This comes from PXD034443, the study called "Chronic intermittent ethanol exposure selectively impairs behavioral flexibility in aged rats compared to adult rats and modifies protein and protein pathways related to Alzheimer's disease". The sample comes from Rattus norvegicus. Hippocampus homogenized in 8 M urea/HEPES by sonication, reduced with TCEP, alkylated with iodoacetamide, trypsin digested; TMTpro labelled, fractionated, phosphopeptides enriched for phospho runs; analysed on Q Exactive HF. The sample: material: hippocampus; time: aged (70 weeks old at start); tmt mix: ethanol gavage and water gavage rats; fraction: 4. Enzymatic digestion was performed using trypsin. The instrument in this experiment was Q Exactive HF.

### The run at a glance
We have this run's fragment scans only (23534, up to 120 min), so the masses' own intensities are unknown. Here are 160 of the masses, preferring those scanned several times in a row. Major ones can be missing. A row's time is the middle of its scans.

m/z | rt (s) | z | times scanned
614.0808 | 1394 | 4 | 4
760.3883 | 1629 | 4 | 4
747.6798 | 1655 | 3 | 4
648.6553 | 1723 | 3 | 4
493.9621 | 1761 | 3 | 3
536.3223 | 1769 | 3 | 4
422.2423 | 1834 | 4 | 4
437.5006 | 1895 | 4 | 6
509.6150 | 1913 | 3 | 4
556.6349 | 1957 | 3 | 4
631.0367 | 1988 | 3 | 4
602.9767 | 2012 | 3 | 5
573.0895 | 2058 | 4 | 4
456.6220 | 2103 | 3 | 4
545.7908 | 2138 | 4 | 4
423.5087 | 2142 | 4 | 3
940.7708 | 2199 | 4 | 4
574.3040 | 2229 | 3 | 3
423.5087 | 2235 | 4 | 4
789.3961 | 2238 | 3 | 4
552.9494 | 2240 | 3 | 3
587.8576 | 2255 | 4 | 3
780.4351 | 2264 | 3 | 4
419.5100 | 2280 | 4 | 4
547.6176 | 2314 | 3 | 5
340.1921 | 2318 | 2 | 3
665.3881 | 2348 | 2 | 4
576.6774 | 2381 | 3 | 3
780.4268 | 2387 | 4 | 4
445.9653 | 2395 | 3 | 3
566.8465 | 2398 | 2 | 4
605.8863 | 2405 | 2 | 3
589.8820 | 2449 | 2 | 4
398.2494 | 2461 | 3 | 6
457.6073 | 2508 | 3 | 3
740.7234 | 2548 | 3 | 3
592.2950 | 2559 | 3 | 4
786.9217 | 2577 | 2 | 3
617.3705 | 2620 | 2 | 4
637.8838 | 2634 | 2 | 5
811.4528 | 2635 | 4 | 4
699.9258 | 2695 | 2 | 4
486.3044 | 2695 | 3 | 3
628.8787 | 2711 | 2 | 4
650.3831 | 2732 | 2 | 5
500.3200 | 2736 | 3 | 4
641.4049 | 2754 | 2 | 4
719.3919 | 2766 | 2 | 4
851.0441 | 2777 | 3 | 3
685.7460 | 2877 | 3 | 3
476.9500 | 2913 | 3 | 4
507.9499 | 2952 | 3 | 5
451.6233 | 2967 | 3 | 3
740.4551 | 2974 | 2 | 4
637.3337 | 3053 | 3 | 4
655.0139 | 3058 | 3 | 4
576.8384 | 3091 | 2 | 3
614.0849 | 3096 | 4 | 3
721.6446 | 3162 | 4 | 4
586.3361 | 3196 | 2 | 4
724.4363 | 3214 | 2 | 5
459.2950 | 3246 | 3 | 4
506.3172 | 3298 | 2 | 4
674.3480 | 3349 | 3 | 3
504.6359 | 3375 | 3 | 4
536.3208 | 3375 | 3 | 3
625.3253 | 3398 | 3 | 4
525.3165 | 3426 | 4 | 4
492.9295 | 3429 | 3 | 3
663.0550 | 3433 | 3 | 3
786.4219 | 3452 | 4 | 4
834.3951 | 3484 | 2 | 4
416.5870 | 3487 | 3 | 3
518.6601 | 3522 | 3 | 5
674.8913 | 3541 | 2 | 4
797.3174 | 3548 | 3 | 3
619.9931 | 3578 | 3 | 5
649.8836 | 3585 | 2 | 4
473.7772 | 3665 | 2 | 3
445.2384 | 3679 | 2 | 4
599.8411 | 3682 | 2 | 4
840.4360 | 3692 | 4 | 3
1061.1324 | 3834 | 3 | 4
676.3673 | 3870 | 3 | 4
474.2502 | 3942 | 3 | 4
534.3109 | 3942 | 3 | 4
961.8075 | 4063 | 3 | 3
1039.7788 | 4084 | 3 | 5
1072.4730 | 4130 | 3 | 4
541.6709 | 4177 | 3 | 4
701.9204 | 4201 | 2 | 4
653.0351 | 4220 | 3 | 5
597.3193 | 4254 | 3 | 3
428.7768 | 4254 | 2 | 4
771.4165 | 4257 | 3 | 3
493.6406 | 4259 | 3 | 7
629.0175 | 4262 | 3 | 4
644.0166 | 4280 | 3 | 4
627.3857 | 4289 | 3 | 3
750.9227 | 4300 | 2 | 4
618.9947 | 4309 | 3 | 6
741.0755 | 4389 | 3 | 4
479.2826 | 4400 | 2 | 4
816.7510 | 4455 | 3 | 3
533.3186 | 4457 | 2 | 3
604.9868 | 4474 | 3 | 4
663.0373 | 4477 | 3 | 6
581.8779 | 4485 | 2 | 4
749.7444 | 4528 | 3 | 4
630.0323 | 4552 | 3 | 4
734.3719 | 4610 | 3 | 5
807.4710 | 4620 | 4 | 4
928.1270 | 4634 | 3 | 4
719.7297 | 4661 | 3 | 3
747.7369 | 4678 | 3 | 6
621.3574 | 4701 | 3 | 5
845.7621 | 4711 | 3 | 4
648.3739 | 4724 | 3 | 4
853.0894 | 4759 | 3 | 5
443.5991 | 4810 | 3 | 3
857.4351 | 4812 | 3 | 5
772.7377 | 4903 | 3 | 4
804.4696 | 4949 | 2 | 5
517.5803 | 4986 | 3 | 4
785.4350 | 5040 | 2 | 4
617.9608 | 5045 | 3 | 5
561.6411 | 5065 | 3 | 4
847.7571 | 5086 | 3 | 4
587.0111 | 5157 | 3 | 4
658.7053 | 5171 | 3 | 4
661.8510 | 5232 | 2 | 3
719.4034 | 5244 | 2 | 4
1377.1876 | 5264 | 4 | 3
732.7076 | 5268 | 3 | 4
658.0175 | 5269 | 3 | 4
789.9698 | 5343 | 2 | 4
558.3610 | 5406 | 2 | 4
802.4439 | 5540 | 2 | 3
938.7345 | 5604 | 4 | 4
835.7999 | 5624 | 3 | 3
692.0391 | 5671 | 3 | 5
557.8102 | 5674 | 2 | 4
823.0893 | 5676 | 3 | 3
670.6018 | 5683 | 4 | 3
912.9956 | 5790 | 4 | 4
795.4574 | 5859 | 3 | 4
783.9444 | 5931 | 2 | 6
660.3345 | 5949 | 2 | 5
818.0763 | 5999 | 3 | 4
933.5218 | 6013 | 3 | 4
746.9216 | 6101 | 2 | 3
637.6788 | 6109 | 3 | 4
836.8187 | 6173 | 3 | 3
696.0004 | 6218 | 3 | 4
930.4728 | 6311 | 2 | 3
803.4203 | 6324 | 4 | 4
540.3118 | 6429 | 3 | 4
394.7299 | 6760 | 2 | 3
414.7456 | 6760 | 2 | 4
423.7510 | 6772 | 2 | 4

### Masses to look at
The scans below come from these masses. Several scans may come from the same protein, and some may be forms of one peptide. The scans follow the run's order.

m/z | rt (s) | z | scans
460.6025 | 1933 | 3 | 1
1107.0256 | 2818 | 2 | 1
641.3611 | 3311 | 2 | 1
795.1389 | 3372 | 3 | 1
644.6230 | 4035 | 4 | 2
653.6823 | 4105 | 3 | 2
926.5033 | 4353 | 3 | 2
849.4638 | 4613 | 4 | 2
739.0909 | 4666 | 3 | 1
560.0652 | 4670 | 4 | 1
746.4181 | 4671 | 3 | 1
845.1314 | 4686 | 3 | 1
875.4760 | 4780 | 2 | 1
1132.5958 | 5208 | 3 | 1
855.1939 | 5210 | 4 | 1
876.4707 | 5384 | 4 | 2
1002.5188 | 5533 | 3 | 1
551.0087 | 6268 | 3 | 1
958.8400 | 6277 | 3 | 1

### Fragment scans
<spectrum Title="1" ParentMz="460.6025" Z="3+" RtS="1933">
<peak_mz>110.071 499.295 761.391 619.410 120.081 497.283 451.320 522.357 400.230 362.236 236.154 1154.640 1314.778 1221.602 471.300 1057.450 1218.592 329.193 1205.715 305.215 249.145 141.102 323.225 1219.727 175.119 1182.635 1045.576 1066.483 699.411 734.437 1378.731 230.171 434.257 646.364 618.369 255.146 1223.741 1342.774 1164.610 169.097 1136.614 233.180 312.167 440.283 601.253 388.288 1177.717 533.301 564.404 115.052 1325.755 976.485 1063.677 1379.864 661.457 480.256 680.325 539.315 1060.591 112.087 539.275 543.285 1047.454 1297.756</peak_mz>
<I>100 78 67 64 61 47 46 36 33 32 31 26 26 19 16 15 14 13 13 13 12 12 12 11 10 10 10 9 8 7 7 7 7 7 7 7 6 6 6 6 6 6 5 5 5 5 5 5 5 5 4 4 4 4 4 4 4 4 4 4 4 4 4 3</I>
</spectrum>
Annotated peaks:
451.32  y1
522.36  y2
619.41  y3
734.44  y4
362.24  b1
499.30  b2
646.36  b3
761.39  b4
471.30  a2
618.37  a3
141.10  int(PA-CO)
169.10  int(PA)
110.07  immonium H
120.08  immonium F
305.22  cleaved tag
Interpretation: (+304.21)-GHFDPAK(+304.21), almost certain, 99%
From: Epithelial discoidin domain-containing receptor 1 (Ddr1, Q63474)

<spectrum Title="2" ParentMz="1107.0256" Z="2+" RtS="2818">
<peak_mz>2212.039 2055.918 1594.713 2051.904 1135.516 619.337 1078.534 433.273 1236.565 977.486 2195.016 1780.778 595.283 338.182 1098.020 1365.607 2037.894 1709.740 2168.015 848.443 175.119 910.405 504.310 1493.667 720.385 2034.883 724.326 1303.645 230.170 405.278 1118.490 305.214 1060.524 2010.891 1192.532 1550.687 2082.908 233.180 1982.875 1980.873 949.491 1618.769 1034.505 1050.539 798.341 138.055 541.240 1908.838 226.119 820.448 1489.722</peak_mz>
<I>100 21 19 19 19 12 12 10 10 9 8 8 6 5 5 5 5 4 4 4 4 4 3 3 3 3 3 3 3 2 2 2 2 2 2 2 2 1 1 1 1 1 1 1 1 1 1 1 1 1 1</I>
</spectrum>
Annotated peaks:
175.12  y1
338.18  y2
595.28  y4
724.33  y5
910.41  y6
1135.52  y8
1236.57  y9
1365.61  y10
1493.67  y11
1594.71  y12
1709.74  y13
1780.78  y14
433.27  b1
504.31  b2
619.34  b3
720.39  b4
848.44  b5
977.49  b6
1078.53  b7
1303.65  b9
1489.72  b10
1618.77  b11
1118.49  y8-NH3
1060.52  b7-H2O
405.28  a1
820.45  a5
949.49  a6
1050.54  a7
1098.02  precursor-H2O++
226.12  int(PQ)
541.24  int(PQWE)
798.34  int(PQWEQE)
305.21  cleaved tag
Interpretation: (+304.21)-QADTQETPQWEQEYR, almost certain, 99%
From: Acid sphingomyelinase-like phosphodiesterase (Smpdl3b, Q4V7D9)

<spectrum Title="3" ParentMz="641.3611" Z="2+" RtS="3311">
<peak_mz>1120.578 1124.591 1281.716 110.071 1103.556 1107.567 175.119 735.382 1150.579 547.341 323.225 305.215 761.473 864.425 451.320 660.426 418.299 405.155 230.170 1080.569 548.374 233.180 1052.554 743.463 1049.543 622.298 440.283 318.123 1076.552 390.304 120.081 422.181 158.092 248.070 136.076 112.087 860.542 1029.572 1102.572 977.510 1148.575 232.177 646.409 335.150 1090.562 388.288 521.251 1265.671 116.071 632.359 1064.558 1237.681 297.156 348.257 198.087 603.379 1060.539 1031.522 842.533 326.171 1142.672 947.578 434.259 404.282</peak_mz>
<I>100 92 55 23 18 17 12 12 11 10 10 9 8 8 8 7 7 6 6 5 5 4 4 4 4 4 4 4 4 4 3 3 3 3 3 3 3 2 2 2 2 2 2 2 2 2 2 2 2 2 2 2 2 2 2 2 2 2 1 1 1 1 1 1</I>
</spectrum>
Annotated peaks:
175.12  y1
335.15  y2
422.18  y3
521.25  y4
622.30  y5
735.38  y6
864.43  y7
418.30  b1
547.34  b2
660.43  b3
761.47  b4
860.54  b5
947.58  b6
158.09  y1-NH3
318.12  y2-NH3
405.16  y3-NH3
743.46  b4-H2O
842.53  b5-H2O
390.30  a1
632.36  precursor-H2O++
1281.72  precursor
112.09  immonium R-NH3
305.22  cleaved tag
Interpretation: (+304.21)-IEITVSC(+57.02)R, almost certain, 99%
From: Copine-9 (Cpne9, Q5BJS7)

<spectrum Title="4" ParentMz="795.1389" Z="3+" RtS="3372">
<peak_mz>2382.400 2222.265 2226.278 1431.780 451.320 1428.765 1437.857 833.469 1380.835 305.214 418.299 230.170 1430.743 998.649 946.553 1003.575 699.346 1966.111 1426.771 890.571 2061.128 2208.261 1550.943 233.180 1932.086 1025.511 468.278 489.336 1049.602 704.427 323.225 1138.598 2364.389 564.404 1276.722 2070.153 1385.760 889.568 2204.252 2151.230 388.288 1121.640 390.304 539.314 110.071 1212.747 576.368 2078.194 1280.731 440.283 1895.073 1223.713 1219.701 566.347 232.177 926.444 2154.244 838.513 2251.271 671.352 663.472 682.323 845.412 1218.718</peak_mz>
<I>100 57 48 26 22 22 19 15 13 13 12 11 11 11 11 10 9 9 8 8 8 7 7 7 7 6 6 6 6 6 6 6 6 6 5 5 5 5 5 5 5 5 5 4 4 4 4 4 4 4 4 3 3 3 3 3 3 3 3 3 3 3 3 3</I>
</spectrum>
Annotated peaks:
451.32  y1
566.35  y2
998.65  y3
1212.75  y5
1380.84  y7
1437.86  y8
1550.94  y9
1895.07  y12
1966.11  y13
418.30  b1
489.34  b2
576.37  b3
704.43  b4
833.47  b5
946.55  b6
1003.58  b7
1385.76  b11
390.30  a1
305.21  cleaved tag
Interpretation: (+304.21)-IASQELGPAVDK(+304.21)DK(+304.21), almost certain, 99%
From: Bicaudal D homolog 2 (Drosophila) (Bicd2, Q496Z1)

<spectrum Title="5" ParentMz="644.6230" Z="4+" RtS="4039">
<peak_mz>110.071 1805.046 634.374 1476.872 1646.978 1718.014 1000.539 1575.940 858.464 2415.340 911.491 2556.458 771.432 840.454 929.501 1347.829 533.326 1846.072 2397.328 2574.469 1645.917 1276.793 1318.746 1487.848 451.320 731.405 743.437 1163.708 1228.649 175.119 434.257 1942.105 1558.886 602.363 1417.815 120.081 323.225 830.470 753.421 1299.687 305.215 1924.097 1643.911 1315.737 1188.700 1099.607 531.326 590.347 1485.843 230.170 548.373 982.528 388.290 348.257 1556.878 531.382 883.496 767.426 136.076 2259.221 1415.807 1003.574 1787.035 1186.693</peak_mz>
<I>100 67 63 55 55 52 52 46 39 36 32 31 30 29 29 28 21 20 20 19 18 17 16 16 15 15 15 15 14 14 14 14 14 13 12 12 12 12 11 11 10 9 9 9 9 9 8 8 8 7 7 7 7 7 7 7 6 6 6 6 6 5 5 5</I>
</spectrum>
Annotated peaks:
175.12  y1
531.33  y5
602.36  y6
731.41  y7
1163.71  y8
1276.79  y9
1347.83  y10
1476.87  y11
1575.94  y12
1646.98  y13
1718.01  y14
1805.05  y15
1942.11  y16
434.26  b1
533.33  b2
634.37  b3
771.43  b4
858.46  b5
929.50  b6
1000.54  b7
1099.61  b8
1228.65  b9
1299.69  b10
1787.04  y15-H2O
1924.10  y16-H2O
753.42  b4-H2O
840.45  b5-H2O
911.49  b6-H2O
982.53  b7-H2O
743.44  a4
830.47  a5
110.07  immonium H
305.22  cleaved tag
Interpretation: (+304.21)-EVTHSAAVEALK(+304.21)EAGSIVR, almost certain, 99%
From: Disks large homolog 4 (Dlg4, P31016)

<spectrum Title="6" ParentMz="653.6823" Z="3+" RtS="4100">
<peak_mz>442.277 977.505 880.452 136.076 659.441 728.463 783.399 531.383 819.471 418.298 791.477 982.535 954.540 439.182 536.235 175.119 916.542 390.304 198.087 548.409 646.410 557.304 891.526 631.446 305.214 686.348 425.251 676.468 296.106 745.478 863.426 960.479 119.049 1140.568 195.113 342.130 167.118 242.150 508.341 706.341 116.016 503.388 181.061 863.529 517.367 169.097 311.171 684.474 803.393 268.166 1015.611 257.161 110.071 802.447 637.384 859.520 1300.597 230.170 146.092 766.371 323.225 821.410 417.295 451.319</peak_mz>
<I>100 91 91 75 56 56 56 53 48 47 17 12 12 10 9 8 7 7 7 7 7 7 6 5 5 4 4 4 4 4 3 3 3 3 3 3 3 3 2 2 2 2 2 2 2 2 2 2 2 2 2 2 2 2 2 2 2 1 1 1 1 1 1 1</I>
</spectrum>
Annotated peaks:
175.12  y1
442.28  y4
557.30  y5
686.35  y6
783.40  y7
880.45  y8
977.51  y9
1140.57  y10
1300.60  y11
418.30  b1
531.38  b2
659.44  b3
819.47  b4
982.54  b5
257.16  y2-NH3
425.25  y4-NH3
766.37  y7-NH3
863.43  y8-NH3
960.48  y9-NH3
802.45  b4-NH3
390.30  a1
503.39  a2
631.45  a3
791.48  a4
954.54  a5
167.12  int(PP-CO)
169.10  int(PA)
195.11  int(PP)
242.15  int(LQ)
268.17  int(PAV)
342.13  int(PED)
439.18  int(PPED)
536.24  int(PPPED)
136.08  immonium Y
305.21  cleaved tag
Interpretation: (+304.21)-LLQC(+57.02)YPPPEDPAVR, almost certain, 99%
From: AP-2 complex subunit alpha (Ap2a2, Q66HM2)

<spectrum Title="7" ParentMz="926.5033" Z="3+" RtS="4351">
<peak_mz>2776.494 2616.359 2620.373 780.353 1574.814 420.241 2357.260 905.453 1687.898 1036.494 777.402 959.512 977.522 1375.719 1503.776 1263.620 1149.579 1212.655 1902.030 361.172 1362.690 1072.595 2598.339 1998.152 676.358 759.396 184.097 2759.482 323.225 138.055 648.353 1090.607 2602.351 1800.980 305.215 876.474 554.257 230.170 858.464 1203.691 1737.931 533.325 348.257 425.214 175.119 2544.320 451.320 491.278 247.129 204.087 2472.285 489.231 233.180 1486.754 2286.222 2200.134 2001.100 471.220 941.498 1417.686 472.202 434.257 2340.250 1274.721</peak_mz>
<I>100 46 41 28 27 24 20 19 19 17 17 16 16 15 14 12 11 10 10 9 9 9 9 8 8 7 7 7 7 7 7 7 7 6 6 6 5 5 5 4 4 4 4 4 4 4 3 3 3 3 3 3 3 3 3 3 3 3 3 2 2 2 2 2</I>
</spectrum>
Annotated peaks:
175.12  y1
425.21  y3
554.26  y4
780.35  y6
1212.66  y7
1375.72  y8
1503.78  y9
1574.81  y10
1687.90  y11
1800.98  y12
1902.03  y13
2001.10  y14
420.24  b1
491.28  b2
676.36  b4
777.40  b5
876.47  b6
977.52  b7
1090.61  b8
1203.69  b9
1274.72  b10
1998.15  b13
1486.75  y9-NH3
2340.25  y18-H2O
759.40  b5-H2O
858.46  b6-H2O
959.51  b7-H2O
1072.60  b8-H2O
305.22  cleaved tag
Interpretation: (+304.21)-N(+0.98)AGQTVTIIAQYK(+304.21)PEEYSR, almost certain, 99%
From: Disks large homolog 4 (Dlg4, P31016)

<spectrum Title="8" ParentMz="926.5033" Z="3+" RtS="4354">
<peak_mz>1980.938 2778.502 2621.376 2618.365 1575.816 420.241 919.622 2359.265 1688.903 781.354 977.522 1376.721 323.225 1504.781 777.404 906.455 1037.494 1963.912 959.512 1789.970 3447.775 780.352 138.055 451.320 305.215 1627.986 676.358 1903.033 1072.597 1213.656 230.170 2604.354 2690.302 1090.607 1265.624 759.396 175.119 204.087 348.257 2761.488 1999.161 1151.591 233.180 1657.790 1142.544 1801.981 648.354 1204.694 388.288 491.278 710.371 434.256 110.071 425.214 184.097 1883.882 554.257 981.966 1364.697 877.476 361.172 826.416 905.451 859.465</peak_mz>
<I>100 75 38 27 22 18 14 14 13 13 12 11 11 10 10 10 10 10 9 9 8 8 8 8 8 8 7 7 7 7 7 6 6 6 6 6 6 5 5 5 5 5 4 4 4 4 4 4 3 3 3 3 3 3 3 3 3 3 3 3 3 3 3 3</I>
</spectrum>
Same precursor as scan 7 and at about the same time. The peaks in common include scan 7's b4, b5, b7, b8, y1, y3, y4 and y6.
Annotated peaks:
175.12  y1
425.21  y3
554.26  y4
780.35  y6
420.24  b1
491.28  b2
676.36  b4
777.40  b5
977.52  b7
1090.61  b8
759.40  b5-H2O
959.51  b7-H2O
1072.60  b8-H2O
305.22  cleaved tag
Interpretation: (+304.21)-N(+0.98)AGQTVTIIAQYK(+304.21)PEEYSR, almost certain, 99%
From: Disks large homolog 4 (Dlg4, P31016)

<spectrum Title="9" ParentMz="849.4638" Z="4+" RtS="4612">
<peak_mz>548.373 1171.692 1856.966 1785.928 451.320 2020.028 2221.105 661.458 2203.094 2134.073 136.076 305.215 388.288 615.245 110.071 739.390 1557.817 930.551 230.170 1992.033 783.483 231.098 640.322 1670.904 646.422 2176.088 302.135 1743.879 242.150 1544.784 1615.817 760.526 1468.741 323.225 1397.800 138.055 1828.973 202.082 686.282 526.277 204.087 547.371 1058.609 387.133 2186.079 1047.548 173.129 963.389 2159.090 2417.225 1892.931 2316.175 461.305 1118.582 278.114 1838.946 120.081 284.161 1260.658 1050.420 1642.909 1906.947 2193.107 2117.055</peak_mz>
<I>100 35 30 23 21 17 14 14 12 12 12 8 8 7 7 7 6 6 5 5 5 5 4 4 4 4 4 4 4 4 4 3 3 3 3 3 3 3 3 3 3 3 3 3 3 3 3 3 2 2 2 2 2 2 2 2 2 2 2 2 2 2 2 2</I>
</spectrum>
Annotated peaks:
451.32  y1
548.37  y2
661.46  y3
760.53  y4
242.15  b2
526.28  b4
640.32  b5
739.39  b6
1171.69  b7
1397.80  b9
1557.82  b10
1670.90  b11
1785.93  b12
1856.97  b13
2020.03  b14
2134.07  b15
2221.11  b16
1838.95  b13-H2O
2117.06  b15-NH3
2203.09  b16-H2O
2316.18  b17-H2O
2417.23  b18-H2O
1642.91  a11
1828.97  a13
1992.03  a14
2193.11  a16
202.08  int(NS)
231.10  int(TE)
278.11  int(YN)
302.14  int(TEA)
387.13  int(PEC(+57.02))
615.25  int(PEC(+57.02)LD)
646.42  int(NVK(+304.21))
686.28  int(PEC(+57.02)LDA)
783.48  int(HNVK(+304.21))
110.07  immonium H
120.08  immonium F
136.08  immonium Y
305.22  cleaved tag
Interpretation: IQFHNVK(+304.21)PEC(+57.02)LDAYNSLTEAVLPK(+304.21), almost certain, 99%
From: Nipsnap homolog 1 (Nipsnap1, A0A8I6ALY8)

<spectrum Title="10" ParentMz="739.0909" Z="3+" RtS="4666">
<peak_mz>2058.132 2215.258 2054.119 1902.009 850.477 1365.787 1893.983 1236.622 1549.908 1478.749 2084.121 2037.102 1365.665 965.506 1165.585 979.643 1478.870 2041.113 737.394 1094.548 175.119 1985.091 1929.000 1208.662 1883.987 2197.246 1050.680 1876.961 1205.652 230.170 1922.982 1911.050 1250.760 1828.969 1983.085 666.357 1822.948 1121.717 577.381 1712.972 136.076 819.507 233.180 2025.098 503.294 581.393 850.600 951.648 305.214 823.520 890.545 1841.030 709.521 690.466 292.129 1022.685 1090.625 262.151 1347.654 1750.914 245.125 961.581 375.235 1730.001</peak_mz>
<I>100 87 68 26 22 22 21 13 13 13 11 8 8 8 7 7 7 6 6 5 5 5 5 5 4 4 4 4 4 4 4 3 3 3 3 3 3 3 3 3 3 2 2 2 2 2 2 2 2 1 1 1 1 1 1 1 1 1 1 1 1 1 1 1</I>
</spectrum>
Annotated peaks:
175.12  y1
262.15  y2
375.24  y3
503.29  y4
666.36  y5
737.39  y6
850.48  y7
965.51  y8
1094.55  y9
1165.59  y10
1236.62  y11
1365.67  y12
1478.75  y13
850.60  b2
979.64  b3
1050.68  b4
1121.72  b5
1250.76  b6
1365.79  b7
1478.87  b8
1549.91  b9
1712.97  b10
1841.03  b11
245.13  y2-NH3
1347.65  y12-H2O
709.52  a1
951.65  a3
1022.69  a4
2215.26  precursor
136.08  immonium Y
305.21  cleaved tag
Interpretation: (+304.21)-K(+304.21)LEAAEDIAYQLSR, almost certain, 99%
From: Prohibitin 1 (Phb1, P67779)

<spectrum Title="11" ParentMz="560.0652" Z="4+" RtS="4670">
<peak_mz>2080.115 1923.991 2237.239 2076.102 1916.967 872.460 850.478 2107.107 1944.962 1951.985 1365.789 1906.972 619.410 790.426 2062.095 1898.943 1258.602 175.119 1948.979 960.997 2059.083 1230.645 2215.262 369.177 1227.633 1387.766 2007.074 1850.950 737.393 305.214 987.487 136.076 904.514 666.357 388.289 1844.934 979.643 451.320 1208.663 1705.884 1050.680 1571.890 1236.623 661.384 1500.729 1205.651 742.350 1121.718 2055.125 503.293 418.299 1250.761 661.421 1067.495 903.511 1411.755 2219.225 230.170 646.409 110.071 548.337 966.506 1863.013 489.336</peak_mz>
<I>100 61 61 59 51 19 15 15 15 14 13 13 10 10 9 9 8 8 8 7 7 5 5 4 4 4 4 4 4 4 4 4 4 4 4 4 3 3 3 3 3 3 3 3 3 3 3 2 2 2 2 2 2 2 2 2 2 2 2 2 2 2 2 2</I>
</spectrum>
Annotated peaks:
175.12  y1
503.29  y4
666.36  y5
737.39  y6
850.48  y7
987.49  y8
1258.60  y11
1500.73  y13
979.64  b3
1050.68  b4
1121.72  b5
1250.76  b6
1387.77  b7
1571.89  b9
1863.01  b11
742.35  y13-NH3++
2237.24  precursor
136.08  immonium Y
305.21  cleaved tag
Interpretation: (+304.21)-K(+304.21)LEAAEDIAYQLSR plus a sodium ion in place of a proton (+21.982 Da), site not determined, about even, 40%
From: Prohibitin 1 (Phb1, P67779), if the peptide is right

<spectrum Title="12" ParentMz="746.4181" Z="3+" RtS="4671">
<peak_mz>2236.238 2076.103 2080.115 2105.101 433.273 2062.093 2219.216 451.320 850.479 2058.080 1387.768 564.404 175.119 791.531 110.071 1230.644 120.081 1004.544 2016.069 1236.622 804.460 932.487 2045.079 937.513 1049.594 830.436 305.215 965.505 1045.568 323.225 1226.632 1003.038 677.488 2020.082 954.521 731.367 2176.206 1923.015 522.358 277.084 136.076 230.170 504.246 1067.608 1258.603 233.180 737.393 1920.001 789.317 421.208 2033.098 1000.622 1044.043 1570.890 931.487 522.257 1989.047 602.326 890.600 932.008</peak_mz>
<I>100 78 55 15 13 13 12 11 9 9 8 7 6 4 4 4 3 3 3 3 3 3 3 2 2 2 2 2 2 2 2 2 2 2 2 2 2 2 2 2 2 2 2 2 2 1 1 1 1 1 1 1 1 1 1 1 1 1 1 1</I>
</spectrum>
Annotated peaks:
175.12  y1
737.39  y6
850.48  y7
965.51  y8
1236.62  y11
1387.77  b7
932.01  b11++
136.08  immonium Y
305.22  cleaved tag
Interpretation: (+304.21)-K(+304.21)LEAAEDIAYQLSR + a sodium ion in place of a proton (+21.982 Da) (site open), about even, 40%
From: Prohibitin 1 (Phb1, P67779), if the peptide is right

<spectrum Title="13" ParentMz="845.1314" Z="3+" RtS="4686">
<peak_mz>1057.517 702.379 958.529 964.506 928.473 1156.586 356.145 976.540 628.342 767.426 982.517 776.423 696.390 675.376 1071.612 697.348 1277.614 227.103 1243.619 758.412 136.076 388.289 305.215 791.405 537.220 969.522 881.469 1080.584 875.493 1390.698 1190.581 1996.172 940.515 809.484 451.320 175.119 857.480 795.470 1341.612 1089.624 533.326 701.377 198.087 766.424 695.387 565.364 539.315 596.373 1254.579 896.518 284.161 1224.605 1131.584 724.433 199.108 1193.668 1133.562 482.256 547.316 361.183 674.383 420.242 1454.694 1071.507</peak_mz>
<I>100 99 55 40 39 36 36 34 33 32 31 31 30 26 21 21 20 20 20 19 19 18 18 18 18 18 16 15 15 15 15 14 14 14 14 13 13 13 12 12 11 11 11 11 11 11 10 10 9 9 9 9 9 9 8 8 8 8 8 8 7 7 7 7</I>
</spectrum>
Annotated peaks:
537.22  y4
969.52  y5
547.32  b3
675.38  b4
776.42  b5
875.49  b6
976.54  b7
1089.62  b8
1243.62  y7-NH3
758.41  b5-H2O
857.48  b6-H2O
958.53  b7-H2O
1071.61  b8-H2O
356.15  int(PEE)
724.43  int(QYK(+304.21))
795.47  int(AQYK(+304.21))
136.08  immonium Y
305.22  cleaved tag
Interpretation: (+304.21)-NAGQTVTIIAQYK(+304.21)PEEY, almost certain, 99%
From: Disks large homolog 4 (Dlg4, P31016)

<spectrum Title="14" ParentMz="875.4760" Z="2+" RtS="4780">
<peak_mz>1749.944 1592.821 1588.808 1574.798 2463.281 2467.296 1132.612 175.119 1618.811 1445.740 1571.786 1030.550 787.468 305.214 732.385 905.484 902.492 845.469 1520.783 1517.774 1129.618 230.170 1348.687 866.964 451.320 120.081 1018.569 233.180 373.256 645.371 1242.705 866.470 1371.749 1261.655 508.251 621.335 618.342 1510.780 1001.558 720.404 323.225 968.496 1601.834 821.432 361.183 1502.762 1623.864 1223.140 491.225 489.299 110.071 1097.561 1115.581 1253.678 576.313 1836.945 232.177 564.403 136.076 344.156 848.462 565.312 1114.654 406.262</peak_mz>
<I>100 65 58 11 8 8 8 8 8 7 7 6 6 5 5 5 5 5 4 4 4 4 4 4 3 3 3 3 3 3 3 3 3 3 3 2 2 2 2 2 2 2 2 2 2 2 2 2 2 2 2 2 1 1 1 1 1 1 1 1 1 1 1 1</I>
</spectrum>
Annotated peaks:
175.12  y1
361.18  y3
508.25  y4
621.34  y5
720.40  y6
848.46  y7
905.48  y8
1018.57  y9
1132.61  y10
1261.66  y11
1348.69  y12
489.30  b2
618.34  b3
732.39  b4
845.47  b5
902.49  b6
1030.55  b7
1129.62  b8
1242.71  b9
344.16  y3-NH3
491.23  y4-NH3
1115.58  y10-NH3
1371.75  b10-H2O
866.47  precursor-H2O++
866.96  precursor-NH3++
1749.94  precursor
120.08  immonium F
305.21  cleaved tag
Interpretation: (+304.21)-PSENLGQVLFGER, almost certain, 99%
From: Transmembrane 9 superfamily member 2 (Tm9sf2, Q66HG5)

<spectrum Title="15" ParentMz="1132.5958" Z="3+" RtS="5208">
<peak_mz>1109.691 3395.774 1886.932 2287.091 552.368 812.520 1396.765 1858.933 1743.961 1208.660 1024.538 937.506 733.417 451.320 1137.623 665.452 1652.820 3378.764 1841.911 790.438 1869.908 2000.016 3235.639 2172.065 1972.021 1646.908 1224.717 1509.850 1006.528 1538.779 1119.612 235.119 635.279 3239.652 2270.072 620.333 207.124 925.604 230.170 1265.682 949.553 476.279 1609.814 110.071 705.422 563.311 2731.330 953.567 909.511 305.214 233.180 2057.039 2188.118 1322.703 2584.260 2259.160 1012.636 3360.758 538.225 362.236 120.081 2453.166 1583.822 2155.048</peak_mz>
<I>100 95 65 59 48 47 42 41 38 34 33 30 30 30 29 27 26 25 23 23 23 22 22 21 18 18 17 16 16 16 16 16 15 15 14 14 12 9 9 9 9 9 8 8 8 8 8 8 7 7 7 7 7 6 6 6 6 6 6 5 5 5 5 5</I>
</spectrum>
Annotated peaks:
451.32  y1
552.37  y2
665.45  y3
812.52  y4
925.60  y5
1012.64  y6
1109.69  y7
1224.72  y8
1396.77  y10
1509.85  y11
1646.91  y12
1743.96  y13
2188.12  y18
2259.16  y19
362.24  b1
476.28  b2
563.31  b3
620.33  b4
733.42  b5
790.44  b6
937.51  b7
1024.54  b8
1137.62  b9
1208.66  b10
1265.68  b11
1322.70  b12
1538.78  b14
1652.82  b15
1886.93  b17
2000.02  b18
2057.04  b19
2172.07  b20
2287.09  b21
2584.26  b24
2731.33  b25
1006.53  b8-H2O
1119.61  b9-H2O
1869.91  b17-NH3
2155.05  b20-NH3
2270.07  b21-NH3
2453.17  b23-H2O
705.42  a5
909.51  a7
1858.93  a17
1972.02  a18
3395.77  precursor
207.12  int(PH-CO)
235.12  int(PH)
635.28  int(PHIGDD)
110.07  immonium H
120.08  immonium F
305.21  cleaved tag
Interpretation: (+304.21)-GNSGLGFSIAGGTDNPHIGDDPSIFITK(+304.21), almost certain, 99%
From: Disks large homolog 4 (Dlg4, P31016)

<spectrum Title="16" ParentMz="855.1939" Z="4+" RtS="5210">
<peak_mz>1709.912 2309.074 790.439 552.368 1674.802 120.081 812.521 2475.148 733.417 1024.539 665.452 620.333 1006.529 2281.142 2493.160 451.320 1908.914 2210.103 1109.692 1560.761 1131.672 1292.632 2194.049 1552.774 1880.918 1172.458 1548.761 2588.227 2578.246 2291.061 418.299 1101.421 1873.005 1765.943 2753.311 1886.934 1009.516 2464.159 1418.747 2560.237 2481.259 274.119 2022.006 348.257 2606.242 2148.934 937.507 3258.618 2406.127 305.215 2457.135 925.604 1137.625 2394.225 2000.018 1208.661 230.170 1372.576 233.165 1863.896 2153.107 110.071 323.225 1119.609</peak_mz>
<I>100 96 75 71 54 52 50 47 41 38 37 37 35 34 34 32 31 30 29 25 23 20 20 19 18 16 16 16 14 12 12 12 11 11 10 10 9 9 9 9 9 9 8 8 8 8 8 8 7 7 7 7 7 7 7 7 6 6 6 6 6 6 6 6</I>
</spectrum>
Against scan 15, this peptide measures about 21.98 Da heavier. The peaks in common include scan 15's b17, b18, y1, y2, y3, y4, y5 and y7. Shifted by that mass: that scan's b20 to 2194.05, b21 to 2309.07, b24 to 2606.24, b25 to 2753.31, y10 to 1418.75.
Annotated peaks:
451.32  y1
552.37  y2
665.45  y3
812.52  y4
925.60  y5
1109.69  y7
1418.75  y10
1765.94  y13
2210.10  y18
2281.14  y19
2394.23  y20
2481.26  y21
620.33  b4
733.42  b5
790.44  b6
937.51  b7
1024.54  b8
1137.63  b9
1208.66  b10
1886.93  b17
2000.02  b18
2194.05  b20
2309.07  b21
2406.13  b22
2493.16  b23
2606.24  b24
2753.31  b25
1006.53  b8-H2O
1119.61  b9-H2O
2291.06  b21-H2O
2475.15  b23-H2O
2588.23  b24-H2O
2578.25  a24
110.07  immonium H
120.08  immonium F
305.22  cleaved tag
Interpretation: (+304.21)-GNSGLGFSIAGGTDNPHIGDDPSIFITK(+304.21) with a sodium ion in place of a proton (+21.982 Da); the site is not settled, highly likely, 90%
From: Disks large homolog 4 (Dlg4, P31016)

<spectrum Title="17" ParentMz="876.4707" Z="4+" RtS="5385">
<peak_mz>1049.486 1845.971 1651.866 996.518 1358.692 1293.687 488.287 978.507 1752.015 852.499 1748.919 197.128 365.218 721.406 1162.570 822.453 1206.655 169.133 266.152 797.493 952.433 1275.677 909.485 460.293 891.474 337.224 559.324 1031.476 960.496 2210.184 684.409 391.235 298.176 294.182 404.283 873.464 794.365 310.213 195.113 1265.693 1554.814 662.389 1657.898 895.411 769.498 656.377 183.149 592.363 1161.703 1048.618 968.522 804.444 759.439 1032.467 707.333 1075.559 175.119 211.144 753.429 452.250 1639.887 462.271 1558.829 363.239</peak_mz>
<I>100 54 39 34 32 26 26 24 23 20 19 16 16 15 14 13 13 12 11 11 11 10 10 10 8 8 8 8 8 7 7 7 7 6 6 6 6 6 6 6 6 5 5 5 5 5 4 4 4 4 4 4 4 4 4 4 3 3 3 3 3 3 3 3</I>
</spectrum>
Annotated peaks:
175.12  y1
707.33  y6
794.37  y7
895.41  y8
952.43  y9
1049.49  y10
1162.57  y11
1358.69  y13
1554.81  y15
1651.87  y16
1748.92  y17
1845.97  y18
2210.18  y22
404.28  b1
592.36  b3
721.41  b4
822.45  b5
909.49  b6
996.52  b7
1206.66  b9
1293.69  b10
1558.83  b13
1657.90  b14
1031.48  y10-H2O
1032.47  y10-NH3
804.44  b5-H2O
891.47  b6-H2O
978.51  b7-H2O
1075.56  b8-H2O
1275.68  b10-H2O
1639.89  b14-H2O
968.52  a7
1265.69  a10
169.13  int(VP-CO)
183.15  int(PL-CO)
195.11  int(PP)
197.13  int(VP)
211.14  int(PL)
266.15  int(PPA)
294.18  int(VPP)
298.18  int(SPL)
310.21  int(PVL)
365.22  int(PPAV)
391.24  int(VPPP)
462.27  int(PPAVP)
488.29  int(PPPPV)
559.32  int(PPAVPP)
Interpretation: (+304.21)-VSTETSSPLSPPAVPPPPVPVLPGTSSSQTER, almost certain, 99%
From: Ras and Rab interactor 1 (Rin1, P97680)

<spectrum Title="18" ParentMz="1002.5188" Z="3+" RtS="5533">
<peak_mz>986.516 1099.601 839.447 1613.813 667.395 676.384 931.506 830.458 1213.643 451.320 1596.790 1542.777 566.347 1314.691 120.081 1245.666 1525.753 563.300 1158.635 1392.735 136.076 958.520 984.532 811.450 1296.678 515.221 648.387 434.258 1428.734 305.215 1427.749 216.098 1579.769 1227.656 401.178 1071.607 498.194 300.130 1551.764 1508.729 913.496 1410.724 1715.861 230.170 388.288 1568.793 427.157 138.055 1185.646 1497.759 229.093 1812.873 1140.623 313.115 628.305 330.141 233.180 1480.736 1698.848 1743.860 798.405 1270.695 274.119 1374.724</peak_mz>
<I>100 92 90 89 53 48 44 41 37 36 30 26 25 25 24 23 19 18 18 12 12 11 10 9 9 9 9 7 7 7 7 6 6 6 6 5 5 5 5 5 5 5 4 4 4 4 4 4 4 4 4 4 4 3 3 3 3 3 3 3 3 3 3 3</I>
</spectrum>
Annotated peaks:
451.32  y1
566.35  y2
667.40  y3
830.46  y4
931.51  y5
1158.64  y8
1245.67  y9
1392.74  y10
434.26  b1
563.30  b2
676.38  b3
839.45  b4
986.52  b5
1099.60  b6
1213.64  b7
1314.69  b8
1428.73  b9
1542.78  b10
1613.81  b11
913.50  y5-H2O
984.53  y6-H2O
1140.62  y8-H2O
1227.66  y9-H2O
1374.72  y10-H2O
1296.68  b8-H2O
1410.72  b9-H2O
1525.75  b10-NH3
1596.79  b11-NH3
1743.86  b12-NH3
648.39  a3
811.45  a4
958.52  a5
1071.61  a6
1185.65  a7
216.10  int(NT)
229.09  int(NN)
300.13  int(NNA)
330.14  int(NTN)
401.18  int(TNNA)
120.08  immonium F
136.08  immonium Y
305.22  cleaved tag
Interpretation: (+304.21)-EEIYFLNTNNAFSGVATYTDK(+304.21), almost certain, 99%
From: Cartilage acidic protein 1 (Crtac1, A0A096MJG4)

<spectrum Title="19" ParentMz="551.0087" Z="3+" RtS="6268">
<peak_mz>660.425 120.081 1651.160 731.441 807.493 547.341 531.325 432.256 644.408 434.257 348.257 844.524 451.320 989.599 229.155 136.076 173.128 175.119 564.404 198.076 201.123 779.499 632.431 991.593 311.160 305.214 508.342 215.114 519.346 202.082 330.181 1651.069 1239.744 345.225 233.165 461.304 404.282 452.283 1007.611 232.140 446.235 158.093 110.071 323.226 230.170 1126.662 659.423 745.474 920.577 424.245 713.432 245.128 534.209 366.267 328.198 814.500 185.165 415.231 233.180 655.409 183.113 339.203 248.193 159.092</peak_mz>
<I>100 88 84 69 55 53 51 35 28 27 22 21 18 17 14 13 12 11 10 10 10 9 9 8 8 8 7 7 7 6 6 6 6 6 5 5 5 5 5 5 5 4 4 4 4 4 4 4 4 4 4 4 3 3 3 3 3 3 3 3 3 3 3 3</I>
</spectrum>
Annotated peaks:
175.12  y1
232.14  y2
345.23  y3
432.26  y4
531.33  y5
644.41  y6
731.44  y7
844.52  y8
991.59  y9
434.26  b1
547.34  b2
660.43  b3
807.49  b4
920.58  b5
1007.61  b6
158.09  y1-NH3
215.11  y2-NH3
328.20  y3-NH3
415.23  y4-NH3
713.43  y7-H2O
989.60  b6-H2O
519.35  a2
632.43  a3
779.50  a4
173.13  int(LS-CO)
183.11  int(LS-H2O)
201.12  int(LS)
120.08  immonium F
305.21  cleaved tag
Interpretation: (+304.21)-EILFLSLVSLGR, almost certain, 99%
From: DENN domain containing 4C (Dennd4c, A0ABK0L1E9)

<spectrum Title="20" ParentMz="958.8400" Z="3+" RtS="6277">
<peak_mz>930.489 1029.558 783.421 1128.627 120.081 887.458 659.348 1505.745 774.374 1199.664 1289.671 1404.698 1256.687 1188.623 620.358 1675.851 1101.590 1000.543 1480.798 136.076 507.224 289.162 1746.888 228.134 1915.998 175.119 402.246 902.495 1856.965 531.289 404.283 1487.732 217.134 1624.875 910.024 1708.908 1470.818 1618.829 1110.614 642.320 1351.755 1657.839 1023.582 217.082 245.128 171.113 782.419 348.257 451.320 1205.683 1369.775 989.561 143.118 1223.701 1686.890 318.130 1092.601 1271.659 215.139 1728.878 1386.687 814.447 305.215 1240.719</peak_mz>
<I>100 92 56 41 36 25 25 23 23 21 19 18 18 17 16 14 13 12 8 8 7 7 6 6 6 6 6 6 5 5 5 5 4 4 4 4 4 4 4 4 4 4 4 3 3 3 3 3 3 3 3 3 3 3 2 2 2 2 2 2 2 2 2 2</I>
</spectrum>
Annotated peaks:
175.12  y1
289.16  y2
402.25  y3
531.29  y4
659.35  y5
774.37  y6
887.46  y7
1000.54  y8
1101.59  y9
1188.62  y10
1289.67  y11
1404.70  y12
1505.75  y13
1618.83  y14
1675.85  y15
1746.89  y16
404.28  b1
620.36  b3
783.42  b4
930.49  b5
1029.56  b6
1128.63  b7
1199.66  b8
1256.69  b9
1369.78  b10
1470.82  b11
1686.89  b13
642.32  y5-NH3
1271.66  y11-H2O
1386.69  y12-H2O
1487.73  y13-H2O
1657.84  y15-H2O
1728.88  y16-H2O
1110.61  b7-H2O
1351.76  b10-H2O
1856.97  b15-H2O
902.50  a5
143.12  int(VA-CO)
171.11  int(VA)
215.14  int(LT)
217.08  int(TD)
228.13  int(IN)
318.13  int(TDT)
120.08  immonium F
136.08  immonium Y
305.22  cleaved tag
Interpretation: (+304.21)-VTDYFVVAGLTDTSTLLDQEINR, almost certain, 99%
From: DENN domain containing 4C (Dennd4c, A0ABK0L1E9)

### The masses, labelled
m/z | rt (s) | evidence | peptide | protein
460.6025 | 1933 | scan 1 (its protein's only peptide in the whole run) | (+304.21)-GHFDPAK(+304.21) | Ddr1 (rests on one peptide)
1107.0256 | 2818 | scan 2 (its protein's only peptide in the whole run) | (+304.21)-QADTQETPQWEQEYR | Smpdl3b (rests on one peptide)
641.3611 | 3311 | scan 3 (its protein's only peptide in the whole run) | (+304.21)-IEITVSC(+57.02)R | Cpne9 (rests on one peptide)
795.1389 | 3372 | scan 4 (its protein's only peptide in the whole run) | (+304.21)-IASQELGPAVDK(+304.21)DK(+304.21) | Bicd2 (rests on one peptide)
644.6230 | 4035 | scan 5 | (+304.21)-EVTHSAAVEALK(+304.21)EAGSIVR | Dlg4
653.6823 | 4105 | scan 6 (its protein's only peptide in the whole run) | (+304.21)-LLQC(+57.02)YPPPEDPAVR | Ap2a2 (rests on one peptide)
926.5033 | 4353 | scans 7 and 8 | (+304.21)-N(+0.98)AGQTVTIIAQYK(+304.21)PEEYSR | Dlg4
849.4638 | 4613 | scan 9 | IQFHNVK(+304.21)PEC(+57.02)LDAYNSLTEAVLPK(+304.21) | Nipsnap1
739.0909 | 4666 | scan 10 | (+304.21)-K(+304.21)LEAAEDIAYQLSR | Phb1
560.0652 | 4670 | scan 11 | (+304.21)-K(+304.21)LEAAEDIAYQLSR, carrying a sodium ion in place of a proton (+21.982 Da) at an undetermined site (only a guess) | Phb1, if the peptide is right
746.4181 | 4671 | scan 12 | (+304.21)-K(+304.21)LEAAEDIAYQLSR with a sodium ion in place of a proton (+21.982 Da); the site is not settled (only a guess) | Phb1, if the peptide is right
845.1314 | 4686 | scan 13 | (+304.21)-NAGQTVTIIAQYK(+304.21)PEEY | Dlg4
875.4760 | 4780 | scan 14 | (+304.21)-PSENLGQVLFGER | Tm9sf2
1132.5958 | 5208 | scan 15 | (+304.21)-GNSGLGFSIAGGTDNPHIGDDPSIFITK(+304.21) | Dlg4
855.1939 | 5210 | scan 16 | (+304.21)-GNSGLGFSIAGGTDNPHIGDDPSIFITK(+304.21) with a sodium ion in place of a proton (+21.982 Da); the site is not settled | Dlg4
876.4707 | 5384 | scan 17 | (+304.21)-VSTETSSPLSPPAVPPPPVPVLPGTSSSQTER | Rin1
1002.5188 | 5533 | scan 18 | (+304.21)-EEIYFLNTNNAFSGVATYTDK(+304.21) | Crtac1
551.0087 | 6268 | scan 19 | (+304.21)-EILFLSLVSLGR | Dennd4c
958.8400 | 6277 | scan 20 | (+304.21)-VTDYFVVAGLTDTSTLLDQEINR | Dennd4c

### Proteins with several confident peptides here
- Scans 5, 7, 8, 13, 15 and 16: 4 peptides of Disks large homolog 4 (Dlg4, P31016). These scans cover residues 71-98, 127-145 and 381-399 of its 724 residues.
- Scans 19 and 20: 2 peptides of DENN domain containing 4C (Dennd4c, A0ABK0L1E9). These scans cover residues 9-31 and 1890-1901 of its 1951 residues.